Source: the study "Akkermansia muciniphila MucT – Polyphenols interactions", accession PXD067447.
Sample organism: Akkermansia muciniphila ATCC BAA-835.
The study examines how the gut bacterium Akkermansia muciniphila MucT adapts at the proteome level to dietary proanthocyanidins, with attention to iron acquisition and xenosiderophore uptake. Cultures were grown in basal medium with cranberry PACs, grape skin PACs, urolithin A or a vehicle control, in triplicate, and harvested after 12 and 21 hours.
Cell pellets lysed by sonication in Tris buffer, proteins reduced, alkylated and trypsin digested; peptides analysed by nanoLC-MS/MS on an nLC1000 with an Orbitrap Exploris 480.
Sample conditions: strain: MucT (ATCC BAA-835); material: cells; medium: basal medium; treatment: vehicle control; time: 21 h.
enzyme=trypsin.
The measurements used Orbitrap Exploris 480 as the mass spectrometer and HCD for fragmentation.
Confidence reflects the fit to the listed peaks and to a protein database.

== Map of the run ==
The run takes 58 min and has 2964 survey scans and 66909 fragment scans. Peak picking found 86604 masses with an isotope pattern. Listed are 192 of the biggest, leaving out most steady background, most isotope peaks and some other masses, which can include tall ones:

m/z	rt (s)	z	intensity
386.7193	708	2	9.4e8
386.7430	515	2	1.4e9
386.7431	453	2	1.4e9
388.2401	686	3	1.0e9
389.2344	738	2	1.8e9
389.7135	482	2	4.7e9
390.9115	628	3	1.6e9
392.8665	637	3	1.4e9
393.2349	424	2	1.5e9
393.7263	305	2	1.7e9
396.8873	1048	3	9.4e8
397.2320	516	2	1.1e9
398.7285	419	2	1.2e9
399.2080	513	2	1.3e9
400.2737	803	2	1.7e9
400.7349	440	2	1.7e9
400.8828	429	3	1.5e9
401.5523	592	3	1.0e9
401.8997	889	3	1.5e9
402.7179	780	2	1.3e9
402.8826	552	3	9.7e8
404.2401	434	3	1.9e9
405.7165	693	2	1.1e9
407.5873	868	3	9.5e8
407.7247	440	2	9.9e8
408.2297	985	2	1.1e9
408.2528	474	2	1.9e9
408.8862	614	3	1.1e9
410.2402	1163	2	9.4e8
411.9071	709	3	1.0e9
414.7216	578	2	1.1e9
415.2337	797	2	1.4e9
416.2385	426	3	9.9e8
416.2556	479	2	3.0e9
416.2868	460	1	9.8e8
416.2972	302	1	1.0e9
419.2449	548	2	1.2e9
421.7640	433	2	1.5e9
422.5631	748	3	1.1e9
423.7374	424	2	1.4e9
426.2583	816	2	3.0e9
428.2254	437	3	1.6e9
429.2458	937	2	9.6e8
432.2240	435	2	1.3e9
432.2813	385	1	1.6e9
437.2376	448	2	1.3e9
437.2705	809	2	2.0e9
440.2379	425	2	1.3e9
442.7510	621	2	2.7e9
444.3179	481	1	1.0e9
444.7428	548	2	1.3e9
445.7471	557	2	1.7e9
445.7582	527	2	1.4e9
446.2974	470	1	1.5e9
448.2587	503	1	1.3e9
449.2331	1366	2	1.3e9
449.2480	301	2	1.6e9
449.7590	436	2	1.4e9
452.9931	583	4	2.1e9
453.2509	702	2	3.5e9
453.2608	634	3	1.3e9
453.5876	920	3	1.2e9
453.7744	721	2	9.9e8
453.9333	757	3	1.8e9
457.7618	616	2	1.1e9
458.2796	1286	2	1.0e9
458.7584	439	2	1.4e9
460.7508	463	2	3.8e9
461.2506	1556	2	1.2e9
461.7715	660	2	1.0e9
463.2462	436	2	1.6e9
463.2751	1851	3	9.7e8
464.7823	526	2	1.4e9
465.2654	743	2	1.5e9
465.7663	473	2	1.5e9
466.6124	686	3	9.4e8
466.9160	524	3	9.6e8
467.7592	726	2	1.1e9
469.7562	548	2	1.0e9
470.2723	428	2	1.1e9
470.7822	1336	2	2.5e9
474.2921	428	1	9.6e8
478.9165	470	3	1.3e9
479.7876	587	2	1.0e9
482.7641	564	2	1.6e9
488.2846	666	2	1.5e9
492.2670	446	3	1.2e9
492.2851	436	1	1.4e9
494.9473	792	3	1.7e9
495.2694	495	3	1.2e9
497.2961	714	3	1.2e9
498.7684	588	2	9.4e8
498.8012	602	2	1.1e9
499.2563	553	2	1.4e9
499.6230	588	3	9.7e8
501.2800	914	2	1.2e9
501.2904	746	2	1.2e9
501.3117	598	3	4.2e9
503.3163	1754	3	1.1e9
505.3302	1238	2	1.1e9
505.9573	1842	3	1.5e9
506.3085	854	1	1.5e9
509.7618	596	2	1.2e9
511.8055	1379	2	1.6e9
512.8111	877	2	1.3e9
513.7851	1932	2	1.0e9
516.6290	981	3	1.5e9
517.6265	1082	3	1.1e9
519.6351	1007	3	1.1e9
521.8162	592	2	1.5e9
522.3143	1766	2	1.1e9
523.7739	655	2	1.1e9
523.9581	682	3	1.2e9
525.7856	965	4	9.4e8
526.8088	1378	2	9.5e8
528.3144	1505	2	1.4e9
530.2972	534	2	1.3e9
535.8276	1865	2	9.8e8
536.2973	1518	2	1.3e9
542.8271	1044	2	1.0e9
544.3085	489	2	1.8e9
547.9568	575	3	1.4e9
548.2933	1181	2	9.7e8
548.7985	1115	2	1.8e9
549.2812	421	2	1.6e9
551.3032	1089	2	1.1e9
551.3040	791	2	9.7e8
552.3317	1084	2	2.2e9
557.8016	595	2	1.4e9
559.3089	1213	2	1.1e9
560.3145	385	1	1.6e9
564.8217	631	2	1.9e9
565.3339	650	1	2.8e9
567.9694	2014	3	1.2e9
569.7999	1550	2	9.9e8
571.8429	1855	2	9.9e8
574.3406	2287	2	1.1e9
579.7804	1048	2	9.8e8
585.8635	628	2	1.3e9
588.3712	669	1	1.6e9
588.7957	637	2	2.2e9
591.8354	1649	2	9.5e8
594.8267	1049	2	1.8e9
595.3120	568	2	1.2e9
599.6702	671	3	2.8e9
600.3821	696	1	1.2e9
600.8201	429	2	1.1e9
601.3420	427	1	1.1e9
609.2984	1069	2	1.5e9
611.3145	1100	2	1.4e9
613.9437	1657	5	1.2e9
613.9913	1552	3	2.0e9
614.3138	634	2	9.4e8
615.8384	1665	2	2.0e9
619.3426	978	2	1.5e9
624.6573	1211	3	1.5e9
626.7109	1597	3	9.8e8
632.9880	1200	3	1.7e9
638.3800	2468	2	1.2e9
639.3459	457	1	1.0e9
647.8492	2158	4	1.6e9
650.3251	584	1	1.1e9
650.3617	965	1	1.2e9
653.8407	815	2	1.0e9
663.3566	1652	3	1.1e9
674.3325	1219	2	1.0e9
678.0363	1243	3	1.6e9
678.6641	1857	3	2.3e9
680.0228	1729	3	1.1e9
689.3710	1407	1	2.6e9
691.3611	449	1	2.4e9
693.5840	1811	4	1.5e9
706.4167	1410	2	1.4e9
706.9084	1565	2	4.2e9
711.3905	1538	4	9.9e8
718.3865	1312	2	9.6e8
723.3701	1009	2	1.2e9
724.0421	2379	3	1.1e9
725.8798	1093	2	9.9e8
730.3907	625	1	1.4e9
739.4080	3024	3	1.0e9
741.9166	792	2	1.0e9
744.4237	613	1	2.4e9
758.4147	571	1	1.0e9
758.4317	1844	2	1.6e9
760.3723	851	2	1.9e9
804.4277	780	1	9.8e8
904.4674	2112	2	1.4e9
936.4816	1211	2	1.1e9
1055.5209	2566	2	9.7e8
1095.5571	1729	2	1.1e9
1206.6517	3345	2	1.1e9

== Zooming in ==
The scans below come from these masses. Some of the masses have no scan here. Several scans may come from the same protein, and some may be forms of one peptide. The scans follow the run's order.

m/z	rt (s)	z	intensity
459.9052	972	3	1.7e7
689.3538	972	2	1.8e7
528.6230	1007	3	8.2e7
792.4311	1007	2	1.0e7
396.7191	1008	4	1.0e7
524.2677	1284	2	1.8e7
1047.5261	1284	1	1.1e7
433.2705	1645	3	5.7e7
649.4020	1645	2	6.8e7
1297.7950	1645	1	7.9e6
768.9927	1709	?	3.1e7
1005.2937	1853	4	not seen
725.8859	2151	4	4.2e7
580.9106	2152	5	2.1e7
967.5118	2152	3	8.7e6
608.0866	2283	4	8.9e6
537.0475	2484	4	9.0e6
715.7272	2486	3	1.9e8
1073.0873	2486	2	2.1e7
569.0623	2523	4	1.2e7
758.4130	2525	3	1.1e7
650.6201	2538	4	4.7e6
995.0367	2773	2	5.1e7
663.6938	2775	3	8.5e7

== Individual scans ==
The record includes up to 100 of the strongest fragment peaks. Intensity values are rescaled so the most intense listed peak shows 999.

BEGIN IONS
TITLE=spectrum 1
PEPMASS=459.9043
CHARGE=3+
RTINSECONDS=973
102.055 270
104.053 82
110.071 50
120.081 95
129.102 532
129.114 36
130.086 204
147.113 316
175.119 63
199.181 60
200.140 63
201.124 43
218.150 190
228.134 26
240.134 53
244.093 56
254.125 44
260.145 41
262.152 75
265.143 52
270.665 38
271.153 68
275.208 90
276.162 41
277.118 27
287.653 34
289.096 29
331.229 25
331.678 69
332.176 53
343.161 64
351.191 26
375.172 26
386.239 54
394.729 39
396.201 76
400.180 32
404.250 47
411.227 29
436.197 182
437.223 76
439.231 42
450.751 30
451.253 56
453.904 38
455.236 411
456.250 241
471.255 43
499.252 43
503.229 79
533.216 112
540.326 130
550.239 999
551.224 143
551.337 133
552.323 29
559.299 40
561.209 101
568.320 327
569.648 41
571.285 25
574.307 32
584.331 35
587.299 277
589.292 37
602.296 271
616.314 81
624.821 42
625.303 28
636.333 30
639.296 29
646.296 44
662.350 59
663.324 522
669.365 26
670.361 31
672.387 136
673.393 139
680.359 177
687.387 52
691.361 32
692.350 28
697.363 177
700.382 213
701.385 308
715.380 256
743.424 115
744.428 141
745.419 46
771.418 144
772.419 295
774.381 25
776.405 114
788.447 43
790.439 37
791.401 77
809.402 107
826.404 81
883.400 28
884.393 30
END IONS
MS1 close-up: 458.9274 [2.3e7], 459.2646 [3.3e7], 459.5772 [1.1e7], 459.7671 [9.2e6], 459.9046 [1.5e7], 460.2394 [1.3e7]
Possible peptides:
* MKDGAVLINC(pam)SR (90%)
Source protein: D-3-phosphoglycerate dehydrogenase (Amuc_0705, B2UQ07)
Explained peaks: Imm-M (104.053), Imm-R (129.114), y1 (175.119), int GAV (228.134), int DGA (244.093), b2 (260.145), y2 (262.152), int DGAV (343.161), b3 (375.172), y3 (436.197), precursor-H2O^3 (453.904), b5 (503.229), y4-NH3 (533.216), y4 (550.239), b6 (602.296), y5-NH3 (646.296), y5 (663.324), a7 (687.387), b7-H2O (697.363), b7 (715.380), y6 (776.405)

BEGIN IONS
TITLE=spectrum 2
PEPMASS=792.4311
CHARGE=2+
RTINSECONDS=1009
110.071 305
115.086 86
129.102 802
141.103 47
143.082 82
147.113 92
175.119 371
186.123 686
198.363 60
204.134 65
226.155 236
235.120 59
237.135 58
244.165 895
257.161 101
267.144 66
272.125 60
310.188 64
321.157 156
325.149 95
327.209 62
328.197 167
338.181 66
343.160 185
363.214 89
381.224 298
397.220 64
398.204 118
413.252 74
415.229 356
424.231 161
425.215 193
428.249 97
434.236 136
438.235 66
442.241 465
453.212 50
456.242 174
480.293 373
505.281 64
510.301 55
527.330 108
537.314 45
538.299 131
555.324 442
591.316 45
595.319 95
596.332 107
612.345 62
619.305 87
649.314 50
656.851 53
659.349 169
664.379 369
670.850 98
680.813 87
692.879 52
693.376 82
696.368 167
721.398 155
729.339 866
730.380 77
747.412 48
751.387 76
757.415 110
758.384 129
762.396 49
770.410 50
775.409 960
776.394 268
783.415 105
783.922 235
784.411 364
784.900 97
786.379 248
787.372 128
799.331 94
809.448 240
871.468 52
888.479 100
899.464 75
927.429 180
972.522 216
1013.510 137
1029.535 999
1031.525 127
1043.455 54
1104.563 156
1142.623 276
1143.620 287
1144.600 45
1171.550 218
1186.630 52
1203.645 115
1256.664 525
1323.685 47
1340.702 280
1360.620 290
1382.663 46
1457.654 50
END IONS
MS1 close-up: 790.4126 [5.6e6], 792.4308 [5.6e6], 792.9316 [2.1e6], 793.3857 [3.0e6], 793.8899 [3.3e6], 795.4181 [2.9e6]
Possible peptides:
* AAGKNIGYLTDVHPK (99%)
Source protein: D-3-phosphoglycerate dehydrogenase (Amuc_0705, B2UQ07)
Explained peaks: Imm-H (110.071), a2 (115.086), y1-H2O (129.102), b2 (143.082), y1 (147.113), int GK (186.123), y2-H2O (226.155), int HP (235.120), int VH (237.135), y2 (244.165), int AGK (257.161), b4-H2O (310.188), b4 (328.197), y3-H2O (363.214), y3 (381.224), int GKNI (413.252), b5-H2O (424.231), b5-NH3 (425.215), b5 (442.241), int TDVH (453.212), y4 (480.293), a6 (527.330), b6-H2O (537.314), b6-NH3 (538.299), b6 (555.324), y5 (595.319), b7 (612.345), b13^2 (670.850), y12^2 (692.879), y12^2 iso1 (693.376), y6 (696.368), y13^2 (721.398), a8 (747.412), b8-NH3 (758.384), b8 (775.409), precursor-H2O^2 (783.415), precursor-NH3^2 (783.922), y7 (809.448), b9-NH3 (871.468), y8 (972.522), y9 (1029.535), b11 (1104.563), y10 (1142.623), y10 iso1 (1143.620), b12 (1203.645), y11 (1256.664), b13 (1340.702)

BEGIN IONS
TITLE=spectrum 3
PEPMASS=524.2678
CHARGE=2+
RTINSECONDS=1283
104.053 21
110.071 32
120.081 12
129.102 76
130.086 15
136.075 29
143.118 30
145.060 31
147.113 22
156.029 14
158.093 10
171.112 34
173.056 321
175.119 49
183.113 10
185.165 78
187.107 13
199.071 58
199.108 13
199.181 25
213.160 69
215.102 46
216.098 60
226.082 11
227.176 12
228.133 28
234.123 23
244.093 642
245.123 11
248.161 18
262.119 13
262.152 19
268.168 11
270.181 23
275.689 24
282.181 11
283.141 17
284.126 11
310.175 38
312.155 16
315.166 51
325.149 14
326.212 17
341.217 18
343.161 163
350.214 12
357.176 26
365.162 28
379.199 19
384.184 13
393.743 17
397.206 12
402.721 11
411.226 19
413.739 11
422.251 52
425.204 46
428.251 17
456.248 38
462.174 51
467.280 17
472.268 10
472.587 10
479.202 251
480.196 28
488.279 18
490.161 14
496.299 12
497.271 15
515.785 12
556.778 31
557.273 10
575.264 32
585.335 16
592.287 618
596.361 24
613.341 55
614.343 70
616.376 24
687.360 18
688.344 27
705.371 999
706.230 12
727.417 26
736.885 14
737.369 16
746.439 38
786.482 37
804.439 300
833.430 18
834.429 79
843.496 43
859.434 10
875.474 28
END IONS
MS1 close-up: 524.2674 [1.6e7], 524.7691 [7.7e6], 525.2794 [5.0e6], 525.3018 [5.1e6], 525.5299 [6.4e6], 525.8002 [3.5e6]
Compared with scan 1, the neutral mass is about 330.17 Da lighter. Shared peaks include that scan's y1 and y2. Shifted by that mass: scan 1's b5 to 173.056 (b2 here).
Possible peptides:
* DGAVLINCSR (99%)
Source protein: D-3-phosphoglycerate dehydrogenase (Amuc_0705, B2UQ07)
Explained peaks: int AV-CO (143.118), a2 (145.060), y1-NH3 (158.093), int AV (171.112), b2 (173.056), y1 (175.119), int VL-CO (185.165), int LI-CO (199.181), int VL (213.160), a3 (216.098), b3-H2O (226.082), int LI (227.176), int IN (228.133), b3 (244.093), y2-NH3 (245.123), y2 (262.152), a4 (315.166), b4-H2O (325.149), int LIN (341.217), b4 (343.161), y3 (365.162), y7^2 (402.721), a5 (428.251), b5 (456.248), y4-NH3 (462.174), y4 (479.202), y5-NH3 (575.264), y5 (592.287), y6-H2O (687.360), y6-NH3 (688.344), y6 (705.371), y7 (804.439), y8 (875.474)

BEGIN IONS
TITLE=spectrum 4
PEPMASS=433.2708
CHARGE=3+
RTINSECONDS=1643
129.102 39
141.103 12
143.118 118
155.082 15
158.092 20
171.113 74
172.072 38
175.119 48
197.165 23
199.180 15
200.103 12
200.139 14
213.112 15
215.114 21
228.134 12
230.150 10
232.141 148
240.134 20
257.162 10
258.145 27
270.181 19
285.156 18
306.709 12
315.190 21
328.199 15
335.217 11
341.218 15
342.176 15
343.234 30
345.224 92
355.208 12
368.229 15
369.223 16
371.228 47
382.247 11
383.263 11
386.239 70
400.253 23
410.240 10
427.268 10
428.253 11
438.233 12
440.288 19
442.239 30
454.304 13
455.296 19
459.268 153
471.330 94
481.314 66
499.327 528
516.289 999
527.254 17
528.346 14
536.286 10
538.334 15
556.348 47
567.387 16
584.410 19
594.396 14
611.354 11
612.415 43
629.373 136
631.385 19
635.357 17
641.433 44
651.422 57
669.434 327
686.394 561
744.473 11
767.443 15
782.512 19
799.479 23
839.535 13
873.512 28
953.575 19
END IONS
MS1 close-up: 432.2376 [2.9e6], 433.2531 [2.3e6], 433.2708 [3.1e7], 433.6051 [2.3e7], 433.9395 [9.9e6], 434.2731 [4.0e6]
Possible peptides:
* KTVGIIGLGNIGR (99%)
Source protein: D-3-phosphoglycerate dehydrogenase (Amuc_0705, B2UQ07)
Explained peaks: int GI-CO (143.118), y1-NH3 (158.092), int GI (171.113), int GN (172.072), y1 (175.119), int NI-CO (200.139), y2-NH3 (215.114), int NI (228.134), b2 (230.150), y2 (232.141), int TVG-H2O (240.134), int TVG (258.145), int VGI (270.181), int LGN (285.156), b6^2 (306.709), y6^2 (315.190), y3-NH3 (328.199), b7^2 (335.217), int GIIG (341.218), int GLGN (342.176), y3 (345.224), b4-H2O (368.229), int TVGI (371.228), int VGII (383.263), b4 (386.239), precursor-H2O^3 (427.268), y4-NH3 (442.239), y4 (459.268), a5 (471.330), b5-H2O (481.314), b5 (499.327), y5 (516.289), b6-H2O (594.396), y6 (629.373), a7 (641.433), b7-H2O (651.422), b7 (669.434), y7 (686.394), b8 (782.512), y8 (799.479), b9 (839.535), b10 (953.575)

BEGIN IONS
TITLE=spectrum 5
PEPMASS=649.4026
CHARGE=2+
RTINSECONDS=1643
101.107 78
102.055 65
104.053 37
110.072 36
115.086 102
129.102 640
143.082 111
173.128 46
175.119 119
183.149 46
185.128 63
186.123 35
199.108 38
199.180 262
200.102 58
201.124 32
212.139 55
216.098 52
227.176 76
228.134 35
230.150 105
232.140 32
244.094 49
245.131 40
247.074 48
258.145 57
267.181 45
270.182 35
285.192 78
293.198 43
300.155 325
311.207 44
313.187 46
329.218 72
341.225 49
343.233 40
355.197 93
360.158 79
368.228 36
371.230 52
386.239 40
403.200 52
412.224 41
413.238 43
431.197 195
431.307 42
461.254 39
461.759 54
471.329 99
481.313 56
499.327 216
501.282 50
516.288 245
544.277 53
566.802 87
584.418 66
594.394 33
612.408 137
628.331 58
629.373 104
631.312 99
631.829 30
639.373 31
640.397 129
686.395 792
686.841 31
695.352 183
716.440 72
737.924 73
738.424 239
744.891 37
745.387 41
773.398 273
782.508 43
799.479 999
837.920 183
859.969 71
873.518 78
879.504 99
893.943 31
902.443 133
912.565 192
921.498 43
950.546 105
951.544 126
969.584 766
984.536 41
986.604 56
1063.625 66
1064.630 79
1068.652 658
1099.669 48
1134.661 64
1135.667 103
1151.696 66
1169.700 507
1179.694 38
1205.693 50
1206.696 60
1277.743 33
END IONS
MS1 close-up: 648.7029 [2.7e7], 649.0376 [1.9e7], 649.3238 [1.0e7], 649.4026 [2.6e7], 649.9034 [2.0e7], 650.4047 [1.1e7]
Same neutral mass as scan 4, in a different charge state and at about the same time. Shared peaks include that scan's b5, b8, y1, y2, y5, y6, y7 and y8.
Possible peptides:
* KTVGIIGLGNIGR (99%)
Source protein: D-3-phosphoglycerate dehydrogenase (Amuc_0705, B2UQ07)
Explained peaks: a1 (101.107), int TV-CO (173.128), y1 (175.119), int II-CO (199.180), int TV (201.124), b2-H2O (212.139), int II (227.176), int NI (228.134), b2 (230.150), y2 (232.140), int TVG (258.145), int VGI (270.182), b3-H2O (311.207), b3 (329.218), b4-H2O (368.228), int TVGI (371.230), b4 (386.239), a5 (471.329), b5-H2O (481.313), b5 (499.327), y5 (516.288), b6-H2O (594.394), b6 (612.408), y6 (629.373), precursor-H2O^2 (640.397), y7 (686.395), b8 (782.508), y8 (799.479), y9 (912.565), y10 (969.584), y11 (1068.652), y12-H2O (1151.696), y12 (1169.700)

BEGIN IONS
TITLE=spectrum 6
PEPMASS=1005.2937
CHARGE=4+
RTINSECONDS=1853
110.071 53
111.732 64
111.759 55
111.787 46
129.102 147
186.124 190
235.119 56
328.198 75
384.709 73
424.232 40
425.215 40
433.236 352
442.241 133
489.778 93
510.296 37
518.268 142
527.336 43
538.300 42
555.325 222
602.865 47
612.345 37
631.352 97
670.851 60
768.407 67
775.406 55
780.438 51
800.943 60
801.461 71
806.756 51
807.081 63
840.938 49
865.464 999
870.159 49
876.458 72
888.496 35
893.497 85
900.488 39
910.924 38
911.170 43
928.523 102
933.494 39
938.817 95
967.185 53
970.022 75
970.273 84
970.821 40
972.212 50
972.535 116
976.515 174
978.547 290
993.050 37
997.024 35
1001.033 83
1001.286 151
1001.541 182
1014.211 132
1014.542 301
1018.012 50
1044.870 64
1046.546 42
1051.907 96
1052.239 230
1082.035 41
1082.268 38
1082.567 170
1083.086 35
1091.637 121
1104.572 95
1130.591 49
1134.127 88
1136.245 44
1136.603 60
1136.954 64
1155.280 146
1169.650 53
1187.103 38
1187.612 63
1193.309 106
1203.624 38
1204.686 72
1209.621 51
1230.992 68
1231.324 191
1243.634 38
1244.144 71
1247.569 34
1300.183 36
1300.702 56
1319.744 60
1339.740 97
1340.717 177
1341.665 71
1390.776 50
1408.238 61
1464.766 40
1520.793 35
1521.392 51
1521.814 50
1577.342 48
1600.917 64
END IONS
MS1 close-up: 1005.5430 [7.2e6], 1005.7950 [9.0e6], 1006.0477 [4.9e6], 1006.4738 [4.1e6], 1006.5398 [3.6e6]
Relative to scan 2, this peptide measures about 2434.30 Da heavier. The peaks in common include scan 2's b4, b5, b6, b7, b8, b11, b12 and b13^2.
Possible peptides:
* AAGKNIGYLTDVHPKDAPGEKPSAPIADLILPHLGANTR (99%)
Source protein: D-3-phosphoglycerate dehydrogenase (Amuc_0705, B2UQ07)
Explained peaks: Imm-H (110.071), int GK (186.124), int HP (235.119), b4 (328.198), y7^2 (384.709), b5-H2O (424.232), b5-NH3 (425.215), y8^2 (433.236), b5 (442.241), y9^2 (489.778), int PIADL (510.296), y5 (518.268), b6-NH3 (538.300), b6 (555.325), y11^2 (602.865), b7 (612.345), y6 (631.352), b13^2 (670.851), y7 (768.407), b8 (775.406), b24^3 (806.756), b16^2 (840.938), y8 (865.464), b17^2 (876.458), b9 (888.496), y26^3 (893.497), b27^3 (900.488), y18^2 (928.523), b28^3 (938.817), y28^3 (972.212), b29^3 (976.515), y9 (978.547), precursor-NH3^4 (1001.033), precursor-NH3^4 iso1 (1001.286), precursor-NH3^4 iso2 (1001.541), b30^3 (1014.211), b30^3 iso1 (1014.542), b20^2 (1018.012), b31^3 (1051.907), b31^3 iso1 (1052.239), y10 (1091.637), b11 (1104.572), b22^2 (1130.591), y22^2 (1134.127), y33^3 (1155.280), y23^2 (1169.650), b12 (1203.624), b24^2 (1209.621), y35^3 (1230.992), y35^3 iso1 (1231.324), y12 (1319.744), y26^2 (1339.740), y13 (1390.776), b30^2 (1520.793), b31^2 (1577.342), y15 (1600.917)

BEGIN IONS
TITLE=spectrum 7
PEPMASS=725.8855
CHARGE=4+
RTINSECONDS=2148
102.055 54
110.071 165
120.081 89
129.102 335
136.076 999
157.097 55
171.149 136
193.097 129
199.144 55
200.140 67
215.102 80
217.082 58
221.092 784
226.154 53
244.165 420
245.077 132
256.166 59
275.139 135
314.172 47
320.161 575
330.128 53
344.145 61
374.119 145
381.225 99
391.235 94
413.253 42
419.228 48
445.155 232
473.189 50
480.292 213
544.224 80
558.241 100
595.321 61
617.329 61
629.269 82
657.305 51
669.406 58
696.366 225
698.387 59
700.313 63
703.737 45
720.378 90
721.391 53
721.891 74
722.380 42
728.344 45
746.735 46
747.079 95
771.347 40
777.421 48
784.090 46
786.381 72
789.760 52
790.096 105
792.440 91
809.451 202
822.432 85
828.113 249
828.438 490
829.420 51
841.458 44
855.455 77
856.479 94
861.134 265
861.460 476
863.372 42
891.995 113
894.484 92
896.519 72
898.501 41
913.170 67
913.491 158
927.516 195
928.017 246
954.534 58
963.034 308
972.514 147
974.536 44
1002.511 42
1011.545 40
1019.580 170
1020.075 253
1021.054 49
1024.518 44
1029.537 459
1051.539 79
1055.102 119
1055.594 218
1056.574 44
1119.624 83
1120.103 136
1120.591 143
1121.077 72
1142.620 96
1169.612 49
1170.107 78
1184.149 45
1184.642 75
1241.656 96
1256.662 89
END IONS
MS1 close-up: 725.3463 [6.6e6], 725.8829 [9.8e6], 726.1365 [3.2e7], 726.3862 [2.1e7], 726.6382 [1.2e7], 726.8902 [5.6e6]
Against scan 2, the neutral mass is about 1316.67 Da heavier. Shared peaks include that scan's y5, y6, y7, y8, y9, y10, y11 and y13^2.
Possible peptides:
* YGVVDEEALAAAKAAGKNIGYLTDVHPK (99%)
Source protein: D-3-phosphoglycerate dehydrogenase (Amuc_0705, B2UQ07)
Explained peaks: Imm-E (102.055), Imm-H (110.071), y1-H2O (129.102), Imm-Y (136.076), int GV (157.097), int VV-CO (171.149), a2 (193.097), int VV (199.144), int AK (200.140), int VD (215.102), int TD (217.082), b2 (221.092), y2-H2O (226.154), y2 (244.165), int DE (245.077), int GVV (256.166), int VVD (314.172), b3 (320.161), int EEA (330.128), int VDE (344.145), int DEE (374.119), y3 (381.225), a4 (391.235), int GKNI (413.253), b4 (419.228), int DEEA (445.155), int VDEE (473.189), y4 (480.292), y5 (595.321), y6 (696.366), y21^3 (703.737), y13^2 (721.391), y13^2 iso1 (721.891), y23^3 (789.760), y23^3 iso1 (790.096), y15^2 (792.440), y7 (809.451), y24^3 (828.113), y16^2 (856.479), y25^3 (861.134), b8 (863.372), y17^2 (891.995), y18^2 (927.516), y18^2 iso1 (928.017), y19-NH3^2 (954.534), y19^2 (963.034), y8 (972.514), y20^2 (1019.580), y20^2 iso1 (1020.075), y9 (1029.537), y21^2 (1055.102), y22^2 (1119.624), y10 (1142.620), y23^2 (1184.149), y23^2 iso1 (1184.642), y24^2 (1241.656), y11 (1256.662)

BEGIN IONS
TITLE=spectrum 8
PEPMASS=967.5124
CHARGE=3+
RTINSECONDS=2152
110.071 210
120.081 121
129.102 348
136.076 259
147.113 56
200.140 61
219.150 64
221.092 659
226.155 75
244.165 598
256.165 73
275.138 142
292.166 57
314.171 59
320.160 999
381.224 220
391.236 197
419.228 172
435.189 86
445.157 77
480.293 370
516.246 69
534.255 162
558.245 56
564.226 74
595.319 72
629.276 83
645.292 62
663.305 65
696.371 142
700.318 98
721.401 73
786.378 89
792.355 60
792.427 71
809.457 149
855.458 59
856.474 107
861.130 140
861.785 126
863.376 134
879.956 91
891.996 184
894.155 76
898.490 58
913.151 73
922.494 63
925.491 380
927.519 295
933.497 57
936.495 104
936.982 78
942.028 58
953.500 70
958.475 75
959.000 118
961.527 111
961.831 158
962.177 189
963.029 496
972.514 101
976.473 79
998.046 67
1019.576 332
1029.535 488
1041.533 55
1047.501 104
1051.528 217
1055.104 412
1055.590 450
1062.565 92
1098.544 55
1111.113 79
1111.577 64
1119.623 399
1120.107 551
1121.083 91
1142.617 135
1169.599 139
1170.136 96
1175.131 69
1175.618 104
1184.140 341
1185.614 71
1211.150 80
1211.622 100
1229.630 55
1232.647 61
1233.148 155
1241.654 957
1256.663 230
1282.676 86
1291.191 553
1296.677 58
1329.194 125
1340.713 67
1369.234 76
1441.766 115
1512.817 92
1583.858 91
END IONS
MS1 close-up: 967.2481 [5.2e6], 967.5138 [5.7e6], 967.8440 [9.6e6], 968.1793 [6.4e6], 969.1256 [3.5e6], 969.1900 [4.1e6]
Same neutral mass as scan 7, at another charge and at about the same time. The peaks in common include scan 7's y18^2, y19^2, y20^2, y21^2, y22^2, y23^2, y24^2 and y25^3.
Possible peptides:
* YGVVDEEALAAAKAAGKNIGYLTDVHPK (99%)
Source protein: D-3-phosphoglycerate dehydrogenase (Amuc_0705, B2UQ07)
Explained peaks: Imm-H (110.071), y1-H2O (129.102), Imm-Y (136.076), y1 (147.113), int AK (200.140), b2 (221.092), y2-H2O (226.155), y2 (244.165), int GVV (256.165), a3 (292.166), int VVD (314.171), b3 (320.160), y3 (381.224), a4 (391.236), b4 (419.228), int DEEA (445.157), y4 (480.293), b5-H2O (516.246), b5 (534.255), y5 (595.319), b6-H2O (645.292), b6 (663.305), y6 (696.371), y13^2 (721.401), y15^2 (792.427), y7 (809.457), y16^2 (856.474), y25^3 (861.130), b8 (863.376), b18^2 (879.956), y17^2 (891.996), y26^3 (894.155), y27^3 (913.151), y18^2 (927.519), b19^2 (936.495), precursor-NH3^3 (961.831), y19^2 (963.029), y8 (972.514), b9 (976.473), y20^2 (1019.576), y9 (1029.535), b10 (1047.501), y21^2 (1055.104), y22-NH3^2 (1111.113), y22^2 (1119.623), y10 (1142.617), y23-H2O^2 (1175.131), y23-NH3^2 (1175.618), y23^2 (1184.140), y24-H2O^2 (1232.647), y24-NH3^2 (1233.148), y24^2 (1241.654), y11 (1256.663), y25-NH3^2 (1282.676), y25^2 (1291.191), b26^2 (1329.194), y26^2 (1340.713), y27^2 (1369.234), y13 (1441.766), y14 (1512.817), y15 (1583.858)

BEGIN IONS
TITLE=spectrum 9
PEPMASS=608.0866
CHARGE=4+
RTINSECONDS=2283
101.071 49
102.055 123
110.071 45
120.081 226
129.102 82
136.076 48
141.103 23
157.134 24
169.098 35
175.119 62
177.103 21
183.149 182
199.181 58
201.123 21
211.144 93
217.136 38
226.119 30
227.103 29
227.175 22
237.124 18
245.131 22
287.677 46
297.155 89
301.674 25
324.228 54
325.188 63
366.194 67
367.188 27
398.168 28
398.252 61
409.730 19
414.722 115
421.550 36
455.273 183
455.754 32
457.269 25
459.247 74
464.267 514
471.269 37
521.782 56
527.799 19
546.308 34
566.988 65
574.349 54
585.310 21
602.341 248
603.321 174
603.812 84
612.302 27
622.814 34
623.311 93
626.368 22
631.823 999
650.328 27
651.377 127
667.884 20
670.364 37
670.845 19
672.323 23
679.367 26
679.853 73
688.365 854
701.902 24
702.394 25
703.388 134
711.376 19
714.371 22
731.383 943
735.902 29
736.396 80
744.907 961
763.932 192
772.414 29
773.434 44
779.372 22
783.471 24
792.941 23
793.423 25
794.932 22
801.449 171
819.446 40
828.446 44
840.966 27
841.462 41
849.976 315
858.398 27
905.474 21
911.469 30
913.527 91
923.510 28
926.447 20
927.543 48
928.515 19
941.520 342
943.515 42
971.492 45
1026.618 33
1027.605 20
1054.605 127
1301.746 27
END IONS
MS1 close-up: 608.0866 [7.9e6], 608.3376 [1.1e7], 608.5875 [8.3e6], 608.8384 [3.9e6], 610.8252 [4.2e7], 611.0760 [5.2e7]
Possible peptides:
* RLQGFEPILLGYDHFLARQR (99%)
Source protein: D-3-phosphoglycerate dehydrogenase (Amuc_0705, B2UQ07)
Explained peaks: Imm-Q (101.071), Imm-E (102.055), Imm-H (110.071), Imm-F (120.081), Imm-Y (136.076), y1 (175.119), int PI-CO (183.149), int IL-CO (199.181), int PI (211.144), int EP (227.103), int IL (227.175), b5^2 (301.674), int PIL (324.228), b6^2 (366.194), b3 (398.252), b7^2 (414.722), y10^3 (421.550), b4 (455.273), y7-NH3^2 (455.754), y11^3 (459.247), y7^2 (464.267), b8^2 (471.269), y8^2 (521.782), y14^3 (566.988), a5 (574.349), b5-NH3 (585.310), b5 (602.341), y10-H2O^2 (622.814), y10-NH3^2 (623.311), y5-NH3 (626.368), y10^2 (631.823), y11-H2O^2 (679.367), y11-NH3^2 (679.853), y11^2 (688.365), a6 (703.388), b6 (731.383), y12-H2O^2 (735.902), y12-NH3^2 (736.396), y12^2 (744.907), y13-NH3^2 (792.941), y13^2 (801.449), y14-H2O^2 (840.966), y14-NH3^2 (841.462), y14^2 (849.976), a8 (913.527), b8-H2O (923.510), b8 (941.520), b9 (1054.605)

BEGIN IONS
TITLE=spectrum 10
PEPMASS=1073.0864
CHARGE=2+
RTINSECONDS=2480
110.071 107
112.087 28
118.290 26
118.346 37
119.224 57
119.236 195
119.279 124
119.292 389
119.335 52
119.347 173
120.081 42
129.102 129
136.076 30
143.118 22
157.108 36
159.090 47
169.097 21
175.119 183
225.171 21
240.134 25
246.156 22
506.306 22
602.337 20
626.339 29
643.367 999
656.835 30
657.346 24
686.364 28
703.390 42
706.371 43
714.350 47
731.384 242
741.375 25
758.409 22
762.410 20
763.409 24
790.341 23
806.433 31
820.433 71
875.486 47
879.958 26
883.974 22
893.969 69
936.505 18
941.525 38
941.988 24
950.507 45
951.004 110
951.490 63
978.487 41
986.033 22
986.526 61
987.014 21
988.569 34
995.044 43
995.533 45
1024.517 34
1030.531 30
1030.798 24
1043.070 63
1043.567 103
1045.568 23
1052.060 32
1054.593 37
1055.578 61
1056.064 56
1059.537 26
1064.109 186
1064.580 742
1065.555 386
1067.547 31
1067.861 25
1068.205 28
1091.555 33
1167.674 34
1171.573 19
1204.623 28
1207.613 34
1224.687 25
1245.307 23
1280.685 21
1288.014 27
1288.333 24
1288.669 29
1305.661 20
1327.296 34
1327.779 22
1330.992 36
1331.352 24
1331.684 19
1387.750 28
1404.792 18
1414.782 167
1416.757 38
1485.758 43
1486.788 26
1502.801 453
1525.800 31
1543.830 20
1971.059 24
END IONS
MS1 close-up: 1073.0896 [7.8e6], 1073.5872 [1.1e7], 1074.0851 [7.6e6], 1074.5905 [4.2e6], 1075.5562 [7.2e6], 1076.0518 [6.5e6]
Against scan 9, this peptide measures about 284.16 Da lighter. Recurring here: that scan's b5, b6, b8, b9 and y1.
Possible peptides:
* RLQGFEPILLGYDHFLAR (99%)
Source protein: D-3-phosphoglycerate dehydrogenase (Amuc_0705, B2UQ07)
Explained peaks: Imm-H (110.071), Imm-R-NH3 (112.087), Imm-F (120.081), Imm-Y (136.076), y1-H2O (157.108), y1 (175.119), y2 (246.156), y4 (506.306), b5 (602.337), y5-NH3 (626.339), y5 (643.367), a6 (703.390), b6-NH3 (714.350), b6 (731.384), y6-NH3 (741.375), y6 (758.409), y13-H2O^2 (763.409), b14^2 (820.433), b15^2 (893.969), b8 (941.525), b16-NH3^2 (941.988), b16^2 (950.507), y8 (978.487), b17^2 (986.033), y17-NH3^2 (986.526), y17^2 (995.044), b9 (1054.593), precursor-NH3^2 (1064.580), y9 (1091.555), b10 (1167.674), b11 (1224.687), b12 (1387.750), y12 (1414.782), b13-NH3 (1485.758), b13 (1502.801), y13-H2O (1525.800), y13 (1543.830), b17 (1971.059)

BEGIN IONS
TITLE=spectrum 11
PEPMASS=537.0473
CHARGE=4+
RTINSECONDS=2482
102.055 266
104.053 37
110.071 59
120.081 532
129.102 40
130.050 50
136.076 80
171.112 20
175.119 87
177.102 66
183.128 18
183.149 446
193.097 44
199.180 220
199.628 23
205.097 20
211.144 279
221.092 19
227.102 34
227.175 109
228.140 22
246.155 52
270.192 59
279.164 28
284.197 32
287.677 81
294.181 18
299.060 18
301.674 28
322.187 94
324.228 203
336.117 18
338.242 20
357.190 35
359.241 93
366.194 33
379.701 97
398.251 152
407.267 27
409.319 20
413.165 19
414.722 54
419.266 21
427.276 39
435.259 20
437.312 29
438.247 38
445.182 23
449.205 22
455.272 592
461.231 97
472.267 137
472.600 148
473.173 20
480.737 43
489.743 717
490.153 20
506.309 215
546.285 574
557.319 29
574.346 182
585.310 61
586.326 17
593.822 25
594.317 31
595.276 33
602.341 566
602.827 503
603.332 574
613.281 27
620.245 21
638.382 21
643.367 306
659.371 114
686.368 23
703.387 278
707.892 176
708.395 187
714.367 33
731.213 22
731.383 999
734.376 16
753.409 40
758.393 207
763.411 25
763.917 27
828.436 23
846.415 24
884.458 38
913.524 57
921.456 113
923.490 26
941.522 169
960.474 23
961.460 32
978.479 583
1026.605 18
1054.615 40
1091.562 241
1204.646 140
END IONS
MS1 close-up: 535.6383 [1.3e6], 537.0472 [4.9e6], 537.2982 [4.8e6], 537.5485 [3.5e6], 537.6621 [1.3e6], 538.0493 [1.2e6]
Same neutral mass as scan 10, in a different charge state and at about the same time. Shared peaks include scan 10's b8, y1, y2, y4, y5, y6, y8 and y9.
Possible peptides:
* RLQGFEPILLGYDHFLAR (99%)
Source protein: D-3-phosphoglycerate dehydrogenase (Amuc_0705, B2UQ07)
Explained peaks: Imm-E (102.055), Imm-H (110.071), Imm-F (120.081), Imm-Y (136.076), int LG (171.112), y1 (175.119), int GF-CO (177.102), int PI-CO (183.149), int GY-CO (193.097), int IL-CO (199.180), b3^2 (199.628), int GF (205.097), int PI (211.144), int GY (221.092), int EP (227.102), int IL (227.175), b4^2 (228.140), y2 (246.155), b2 (270.192), int LLG (284.197), b5^2 (301.674), y5^2 (322.187), int PIL (324.228), int GYD (336.117), b6-H2O^2 (357.190), y3 (359.241), b6^2 (366.194), y6^2 (379.701), b3 (398.251), b7^2 (414.722), a4 (427.276), int PILL (437.312), b4-NH3 (438.247), int LGYD (449.205), b4 (455.272), y7^2 (461.231), y12^3 (472.267), y12^3 iso1 (472.600), y8-H2O^2 (480.737), y8^2 (489.743), y4 (506.309), y9^2 (546.285), a5 (574.346), b5-NH3 (585.310), y10-H2O^2 (593.822), y10-NH3^2 (594.317), b5 (602.341), y10^2 (602.827), y10^2 iso1 (603.332), y5 (643.367), y11^2 (659.371), a6 (703.387), y12^2 (707.892), y12^2 iso1 (708.395), b6 (731.383), y6 (758.393), y13-H2O^2 (763.411), y13-H2O^2 iso1 (763.917), b7 (828.436), a8 (913.524), y7 (921.456), b8 (941.522), y8-H2O (960.474), y8-NH3 (961.460), y8 (978.479), y9 (1091.562), y10 (1204.646)

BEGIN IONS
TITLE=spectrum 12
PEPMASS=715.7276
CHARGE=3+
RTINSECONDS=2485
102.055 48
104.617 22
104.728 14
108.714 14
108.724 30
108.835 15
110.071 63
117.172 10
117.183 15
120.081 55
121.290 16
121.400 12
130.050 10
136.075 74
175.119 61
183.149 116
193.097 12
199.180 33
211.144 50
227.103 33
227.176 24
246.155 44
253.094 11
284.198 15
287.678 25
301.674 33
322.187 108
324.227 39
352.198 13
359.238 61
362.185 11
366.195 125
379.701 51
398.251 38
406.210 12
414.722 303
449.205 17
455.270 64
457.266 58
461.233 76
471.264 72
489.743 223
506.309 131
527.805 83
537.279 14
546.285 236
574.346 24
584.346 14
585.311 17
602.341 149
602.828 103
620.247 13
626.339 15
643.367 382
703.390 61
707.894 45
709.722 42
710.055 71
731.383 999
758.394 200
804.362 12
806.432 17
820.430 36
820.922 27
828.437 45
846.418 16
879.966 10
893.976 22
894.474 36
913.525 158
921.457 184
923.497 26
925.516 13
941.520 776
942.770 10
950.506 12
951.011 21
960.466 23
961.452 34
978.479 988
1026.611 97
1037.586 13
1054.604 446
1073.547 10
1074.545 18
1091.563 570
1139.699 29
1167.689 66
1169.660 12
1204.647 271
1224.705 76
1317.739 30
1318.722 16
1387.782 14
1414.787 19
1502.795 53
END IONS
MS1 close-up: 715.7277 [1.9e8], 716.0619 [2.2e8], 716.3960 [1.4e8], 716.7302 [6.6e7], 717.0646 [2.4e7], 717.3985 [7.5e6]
The same neutral mass as scan 11, in a different charge state and at about the same time. Shared peaks include that scan's y7^2, y8, y8^2, y9, y9^2, y10, y10^2 and y12^2.
Possible peptides:
* RLQGFEPILLGYDHFLAR (99%)
Source protein: D-3-phosphoglycerate dehydrogenase (Amuc_0705, B2UQ07)
Explained peaks: Imm-E (102.055), Imm-H (110.071), Imm-F (120.081), Imm-Y (136.075), y1 (175.119), int PI-CO (183.149), int IL-CO (199.180), int PI (211.144), int EP (227.103), int IL (227.176), y2 (246.155), int DH (253.094), int LLG (284.198), b5^2 (301.674), y5^2 (322.187), int PIL (324.227), y3 (359.238), b6^2 (366.195), y6^2 (379.701), b3 (398.251), b7-NH3^2 (406.210), b7^2 (414.722), int LGYD (449.205), b4 (455.270), y7^2 (461.233), b8^2 (471.264), y8^2 (489.743), y4 (506.309), b9^2 (527.805), y9-H2O^2 (537.279), y9^2 (546.285), a5 (574.346), b10^2 (584.346), b5-NH3 (585.311), b5 (602.341), y10^2 (602.828), y5-NH3 (626.339), y5 (643.367), a6 (703.390), y12^2 (707.894), precursor-H2O^3 (709.722), precursor-NH3^3 (710.055), b6 (731.383), y6 (758.394), b14^2 (820.430), b7 (828.437), a8 (913.525), y7 (921.457), b8 (941.520), b16^2 (950.506), b16^2 iso1 (951.011), y8-H2O (960.466), y8-NH3 (961.452), y8 (978.479), a9 (1026.611), b9-NH3 (1037.586), b9 (1054.604), y9-H2O (1073.547), y9-NH3 (1074.545), y9 (1091.563), a10 (1139.699), b10 (1167.689), y10 (1204.647), b11 (1224.705), y11 (1317.739), b12 (1387.782), y12 (1414.787), b13 (1502.795)

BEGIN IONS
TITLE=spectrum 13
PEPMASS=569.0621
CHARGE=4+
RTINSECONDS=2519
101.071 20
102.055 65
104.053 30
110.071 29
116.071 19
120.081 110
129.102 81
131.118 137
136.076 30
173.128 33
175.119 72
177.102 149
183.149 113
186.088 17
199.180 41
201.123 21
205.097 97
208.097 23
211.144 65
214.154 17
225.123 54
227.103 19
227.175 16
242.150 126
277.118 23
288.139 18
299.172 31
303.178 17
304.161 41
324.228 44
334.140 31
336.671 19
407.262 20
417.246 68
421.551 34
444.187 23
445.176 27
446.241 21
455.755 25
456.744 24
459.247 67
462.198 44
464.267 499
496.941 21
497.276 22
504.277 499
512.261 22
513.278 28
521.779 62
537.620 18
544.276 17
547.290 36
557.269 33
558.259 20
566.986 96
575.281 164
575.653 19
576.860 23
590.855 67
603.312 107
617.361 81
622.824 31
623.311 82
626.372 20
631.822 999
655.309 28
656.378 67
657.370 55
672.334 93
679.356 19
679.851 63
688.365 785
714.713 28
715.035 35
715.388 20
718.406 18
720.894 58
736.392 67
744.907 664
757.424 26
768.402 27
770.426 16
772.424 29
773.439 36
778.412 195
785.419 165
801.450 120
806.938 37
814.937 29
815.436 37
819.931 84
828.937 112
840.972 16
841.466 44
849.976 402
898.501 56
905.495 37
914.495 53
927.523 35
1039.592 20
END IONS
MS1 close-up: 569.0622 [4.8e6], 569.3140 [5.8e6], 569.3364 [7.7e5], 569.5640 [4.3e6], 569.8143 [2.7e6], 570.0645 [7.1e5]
Compared with scan 9, the neutral mass is about 156.10 Da lighter. Recurring here: scan 9's y10^2, y10^3, y11^2, y11^3, y12^2, y13^2, y14^2 and y14^3. Moved by the same mass: that scan's b3 to 242.150 (b2 here), b4 to 299.172 (b3 here), b5 to 446.241 (b4 here), b6 to 575.281 (b5 here), b8 to 785.419 (b7 here).
Possible peptides:
* LQGFEPILLGYDHFLARQR (99%)
Source protein: D-3-phosphoglycerate dehydrogenase (Amuc_0705, B2UQ07)
Explained peaks: Imm-Q (101.071), Imm-E (102.055), Imm-H (110.071), Imm-F (120.081), Imm-Y (136.076), y1 (175.119), int GF-CO (177.102), int PI-CO (183.149), int QG (186.088), int IL-CO (199.180), int GF (205.097), int PI (211.144), a2 (214.154), b2-NH3 (225.123), int EP (227.103), int IL (227.175), b2 (242.150), int FE (277.118), b3 (299.172), y2 (303.178), int PIL (324.228), int GFE (334.140), y10^3 (421.551), b4 (446.241), y7-NH3^2 (455.755), y11^3 (459.247), int QGFE (462.198), y7^2 (464.267), y12^3 (496.941), y12^3 iso1 (497.276), y8^2 (521.779), a5 (547.290), b5-H2O (557.269), b5-NH3 (558.259), y14^3 (566.986), b5 (575.281), y9^2 (603.312), y10-H2O^2 (622.824), y10-NH3^2 (623.311), y5-NH3 (626.372), y10^2 (631.822), b6-NH3 (655.309), b6 (672.334), y11-H2O^2 (679.356), y11-NH3^2 (679.851), y11^2 (688.365), y12-NH3^2 (736.392), y12^2 (744.907), a7 (757.424), y6-NH3 (773.439), b7 (785.419), y13^2 (801.450), y14-H2O^2 (840.972), y14-NH3^2 (841.466), y14^2 (849.976), b8 (898.501), y15-H2O^2 (905.495), y15^2 (914.495), y7 (927.523)

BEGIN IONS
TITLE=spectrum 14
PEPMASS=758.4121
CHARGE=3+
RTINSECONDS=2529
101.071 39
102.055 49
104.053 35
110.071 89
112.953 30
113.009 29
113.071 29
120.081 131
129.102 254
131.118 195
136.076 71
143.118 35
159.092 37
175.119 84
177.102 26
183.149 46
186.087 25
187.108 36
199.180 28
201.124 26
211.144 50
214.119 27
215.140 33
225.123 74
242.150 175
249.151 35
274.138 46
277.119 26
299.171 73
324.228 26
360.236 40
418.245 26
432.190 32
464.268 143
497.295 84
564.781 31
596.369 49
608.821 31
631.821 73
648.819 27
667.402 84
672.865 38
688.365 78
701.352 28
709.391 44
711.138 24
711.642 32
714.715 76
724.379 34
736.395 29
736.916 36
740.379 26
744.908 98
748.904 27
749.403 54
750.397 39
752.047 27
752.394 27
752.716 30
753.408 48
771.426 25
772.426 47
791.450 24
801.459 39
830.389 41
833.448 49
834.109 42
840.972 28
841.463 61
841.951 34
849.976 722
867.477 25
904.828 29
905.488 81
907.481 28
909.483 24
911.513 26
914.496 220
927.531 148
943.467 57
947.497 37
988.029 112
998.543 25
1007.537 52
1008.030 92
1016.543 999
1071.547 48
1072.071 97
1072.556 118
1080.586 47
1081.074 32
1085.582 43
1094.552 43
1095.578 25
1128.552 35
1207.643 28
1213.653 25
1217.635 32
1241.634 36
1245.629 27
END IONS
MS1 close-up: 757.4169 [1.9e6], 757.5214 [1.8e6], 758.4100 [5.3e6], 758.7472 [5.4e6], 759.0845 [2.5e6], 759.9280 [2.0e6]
Same neutral mass as scan 13, in a different charge state and at about the same time. The peaks in common include scan 13's y7, y7^2, y10^2, y11^2, y12^2, y13^2, y14^2 and y15^2.
Possible peptides:
* LQGFEPILLGYDHFLARQR (99%)
Source protein: D-3-phosphoglycerate dehydrogenase (Amuc_0705, B2UQ07)
Explained peaks: Imm-Q (101.071), Imm-E (102.055), Imm-H (110.071), Imm-F (120.081), Imm-Y (136.076), y1 (175.119), int PI-CO (183.149), int QG (186.087), int PI (211.144), b2-NH3 (225.123), b2 (242.150), int FE (277.119), b3 (299.171), int PIL (324.228), y7^2 (464.268), y10^2 (631.821), y11^2 (688.365), y12-NH3^2 (736.395), y12^2 (744.908), y13^2 (801.459), y14-H2O^2 (840.972), y14-NH3^2 (841.463), y14^2 (849.976), y15-H2O^2 (905.488), y15^2 (914.496), y7 (927.531), y16^2 (988.029), y17-H2O^2 (1007.537), y17-NH3^2 (1008.030), y17^2 (1016.543), y18-NH3^2 (1072.071), b11-H2O (1213.653)

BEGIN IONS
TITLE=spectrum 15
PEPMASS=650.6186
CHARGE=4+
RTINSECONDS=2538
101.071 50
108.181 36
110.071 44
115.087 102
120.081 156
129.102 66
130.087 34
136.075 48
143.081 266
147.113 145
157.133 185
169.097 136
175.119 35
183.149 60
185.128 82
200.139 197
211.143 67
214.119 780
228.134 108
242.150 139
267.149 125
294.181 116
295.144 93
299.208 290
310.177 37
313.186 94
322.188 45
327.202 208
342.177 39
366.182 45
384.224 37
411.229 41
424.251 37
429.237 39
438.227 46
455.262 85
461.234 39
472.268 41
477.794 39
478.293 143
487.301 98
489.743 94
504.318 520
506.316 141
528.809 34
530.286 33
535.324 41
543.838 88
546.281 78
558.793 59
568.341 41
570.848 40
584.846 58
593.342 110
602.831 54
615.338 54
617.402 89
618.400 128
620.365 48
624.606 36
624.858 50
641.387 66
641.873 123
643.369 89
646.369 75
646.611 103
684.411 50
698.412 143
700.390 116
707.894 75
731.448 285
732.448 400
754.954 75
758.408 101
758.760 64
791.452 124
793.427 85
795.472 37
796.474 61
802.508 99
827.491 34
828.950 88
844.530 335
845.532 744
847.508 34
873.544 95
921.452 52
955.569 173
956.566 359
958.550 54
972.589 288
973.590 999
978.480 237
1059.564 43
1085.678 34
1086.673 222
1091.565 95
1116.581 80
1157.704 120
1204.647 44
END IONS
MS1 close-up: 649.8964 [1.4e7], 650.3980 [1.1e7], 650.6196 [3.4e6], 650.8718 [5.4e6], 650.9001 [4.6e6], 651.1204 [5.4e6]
Relative to scan 12, the neutral mass is about 454.28 Da heavier. The peaks in common include that scan's y7^2, y8, y8^2, y9, y9^2, y10, y10^2 and y12^2. Moved by the same mass, divided by the ion's charge: scan 12's b6^2 to 593.342 (b10^2 here), b7^2 to 641.873 (b11^2 here), b8^2 to 698.412 (b12^2 here), b9^2 to 754.954 (b13^2 here).
Possible peptides:
* NLVKRLQGFEPILLGYDHFLAR (99%)
Source protein: D-3-phosphoglycerate dehydrogenase (Amuc_0705, B2UQ07)
Explained peaks: Imm-Q (101.071), Imm-H (110.071), Imm-F (120.081), Imm-Y (136.075), y1 (175.119), a2 (200.139), b2 (228.134), a3 (299.208), b3-NH3 (310.177), y5^2 (322.188), b3 (327.202), y7^2 (461.234), y12^3 (472.268), y8^2 (489.743), y4 (506.316), y9^2 (546.281), b10^2 (593.342), y10^2 (602.831), b11^2 (641.873), y5 (643.369), precursor-NH3^4 (646.369), b12^2 (698.412), y12^2 (707.894), b13^2 (754.954), y6 (758.408), y20^3 (791.452), y7 (921.452), y8 (978.480), y9 (1091.565), y10 (1204.647)
Looks chimeric with: AAAIQLNLPLFK (2+, m/z 649.90): b2 (143.081), y1 (147.113), b3 (214.119), y2 (294.181), b5 (455.262), y4 (504.318), y5 (617.402), y6 (731.448), b8 (795.472), y7 (844.530), y8 (972.589), y9 (1085.678)

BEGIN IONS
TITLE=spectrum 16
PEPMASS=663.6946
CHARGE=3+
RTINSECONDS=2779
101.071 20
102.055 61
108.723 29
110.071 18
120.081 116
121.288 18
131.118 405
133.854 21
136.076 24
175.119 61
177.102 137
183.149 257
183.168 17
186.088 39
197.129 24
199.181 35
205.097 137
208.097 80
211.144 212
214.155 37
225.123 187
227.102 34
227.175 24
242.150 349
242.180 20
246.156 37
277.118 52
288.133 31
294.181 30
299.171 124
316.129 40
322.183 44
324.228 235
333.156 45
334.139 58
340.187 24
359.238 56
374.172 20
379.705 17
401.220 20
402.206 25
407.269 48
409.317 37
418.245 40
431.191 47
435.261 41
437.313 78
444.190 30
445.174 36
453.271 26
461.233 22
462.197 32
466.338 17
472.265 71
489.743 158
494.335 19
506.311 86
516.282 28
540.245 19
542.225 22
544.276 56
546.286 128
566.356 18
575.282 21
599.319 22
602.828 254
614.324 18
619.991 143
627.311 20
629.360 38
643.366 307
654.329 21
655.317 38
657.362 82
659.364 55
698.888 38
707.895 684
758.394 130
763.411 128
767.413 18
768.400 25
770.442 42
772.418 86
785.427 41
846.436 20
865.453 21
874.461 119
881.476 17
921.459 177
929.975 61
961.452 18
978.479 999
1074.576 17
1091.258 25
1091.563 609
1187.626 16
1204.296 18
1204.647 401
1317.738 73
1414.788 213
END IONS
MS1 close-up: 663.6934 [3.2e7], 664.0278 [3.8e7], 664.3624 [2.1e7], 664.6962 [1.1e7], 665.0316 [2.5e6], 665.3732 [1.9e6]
Relative to scan 10, this peptide measures about 156.10 Da lighter. The peaks in common include that scan's y1, y2, y4, y5, y6, y8, y9 and y12. Moved by the same mass: that scan's b6 to 575.282 (b5 here), b8 to 785.427 (b7 here).
Possible peptides:
* LQGFEPILLGYDHFLAR (99%)
Source protein: D-3-phosphoglycerate dehydrogenase (Amuc_0705, B2UQ07)
Explained peaks: Imm-Q (101.071), Imm-E (102.055), Imm-H (110.071), Imm-F (120.081), Imm-Y (136.076), y1 (175.119), int GF-CO (177.102), int PI-CO (183.149), int QG (186.088), int IL-CO (199.181), int GF (205.097), int PI (211.144), a2 (214.155), b2-NH3 (225.123), int EP (227.102), int IL (227.175), b2 (242.150), y2 (246.156), int FE (277.118), b3 (299.171), int GFE-H2O (316.129), int PIL (324.228), int QGF (333.156), int GFE (334.139), int EPI (340.187), y3 (359.238), int FEP (374.172), y6^2 (379.705), int GFEP (431.191), int PILL (437.313), int EPIL (453.271), y7^2 (461.233), int QGFE (462.197), y8^2 (489.743), int PILLG (494.335), y4 (506.311), y9^2 (546.286), b5 (575.282), y10^2 (602.828), y5 (643.366), b6-H2O (654.329), y11^2 (659.364), y12-H2O^2 (698.888), y12^2 (707.895), y6 (758.394), y13-H2O^2 (763.411), b7-H2O (767.413), b7-NH3 (768.400), y13^2 (772.418), b7 (785.427), y15-H2O^2 (865.453), y15^2 (874.461), b8-NH3 (881.476), y7 (921.459), y16-NH3^2 (929.975), y8-NH3 (961.452), y8 (978.479), y9 (1091.563), y10-NH3 (1187.626), y10 (1204.647), y11 (1317.738), y12 (1414.788)

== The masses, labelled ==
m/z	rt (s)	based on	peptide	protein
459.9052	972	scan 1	MKDGAVLINC(pam)SR	D-3-phosphoglycerate dehydrogenase (B2UQ07)
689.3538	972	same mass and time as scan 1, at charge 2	MKDGAVLINC(pam)SR	D-3-phosphoglycerate dehydrogenase (B2UQ07)
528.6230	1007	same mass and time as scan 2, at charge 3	AAGKNIGYLTDVHPK	D-3-phosphoglycerate dehydrogenase (B2UQ07)
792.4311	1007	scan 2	AAGKNIGYLTDVHPK	D-3-phosphoglycerate dehydrogenase (B2UQ07)
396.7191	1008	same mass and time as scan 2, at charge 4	AAGKNIGYLTDVHPK	D-3-phosphoglycerate dehydrogenase (B2UQ07)
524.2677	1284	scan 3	DGAVLINCSR	D-3-phosphoglycerate dehydrogenase (B2UQ07)
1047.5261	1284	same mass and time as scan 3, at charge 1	DGAVLINCSR	D-3-phosphoglycerate dehydrogenase (B2UQ07)
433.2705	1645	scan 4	KTVGIIGLGNIGR	D-3-phosphoglycerate dehydrogenase (B2UQ07)
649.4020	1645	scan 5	KTVGIIGLGNIGR	D-3-phosphoglycerate dehydrogenase (B2UQ07)
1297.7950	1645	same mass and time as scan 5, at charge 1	KTVGIIGLGNIGR	D-3-phosphoglycerate dehydrogenase (B2UQ07)
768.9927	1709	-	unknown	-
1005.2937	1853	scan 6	AAGKNIGYLTDVHPKDAPGEKPSAPIADLILPHLGANTR	D-3-phosphoglycerate dehydrogenase (B2UQ07)
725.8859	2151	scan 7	YGVVDEEALAAAKAAGKNIGYLTDVHPK	D-3-phosphoglycerate dehydrogenase (B2UQ07)
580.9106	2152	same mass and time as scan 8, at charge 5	YGVVDEEALAAAKAAGKNIGYLTDVHPK	D-3-phosphoglycerate dehydrogenase (B2UQ07)
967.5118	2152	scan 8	YGVVDEEALAAAKAAGKNIGYLTDVHPK	D-3-phosphoglycerate dehydrogenase (B2UQ07)
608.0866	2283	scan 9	RLQGFEPILLGYDHFLARQR	D-3-phosphoglycerate dehydrogenase (B2UQ07)
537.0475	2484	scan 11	RLQGFEPILLGYDHFLAR	D-3-phosphoglycerate dehydrogenase (B2UQ07)
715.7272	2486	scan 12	RLQGFEPILLGYDHFLAR	D-3-phosphoglycerate dehydrogenase (B2UQ07)
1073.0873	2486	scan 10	RLQGFEPILLGYDHFLAR	D-3-phosphoglycerate dehydrogenase (B2UQ07)
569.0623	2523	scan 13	LQGFEPILLGYDHFLARQR	D-3-phosphoglycerate dehydrogenase (B2UQ07)
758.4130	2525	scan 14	LQGFEPILLGYDHFLARQR	D-3-phosphoglycerate dehydrogenase (B2UQ07)
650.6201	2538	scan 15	NLVKRLQGFEPILLGYDHFLAR	D-3-phosphoglycerate dehydrogenase (B2UQ07)
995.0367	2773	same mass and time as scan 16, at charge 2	LQGFEPILLGYDHFLAR	D-3-phosphoglycerate dehydrogenase (B2UQ07)
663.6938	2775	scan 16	LQGFEPILLGYDHFLAR	D-3-phosphoglycerate dehydrogenase (B2UQ07)

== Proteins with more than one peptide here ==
- Scans 1, 2, 3, 4, 5, 6, 7, 8, 9, 10, 11, 12, 13, 14, 15 and 16: 11 peptides of D-3-phosphoglycerate dehydrogenase (Amuc_0705, B2UQ07). These scans cover residues 140-176 and 219-282 of its 523 residues.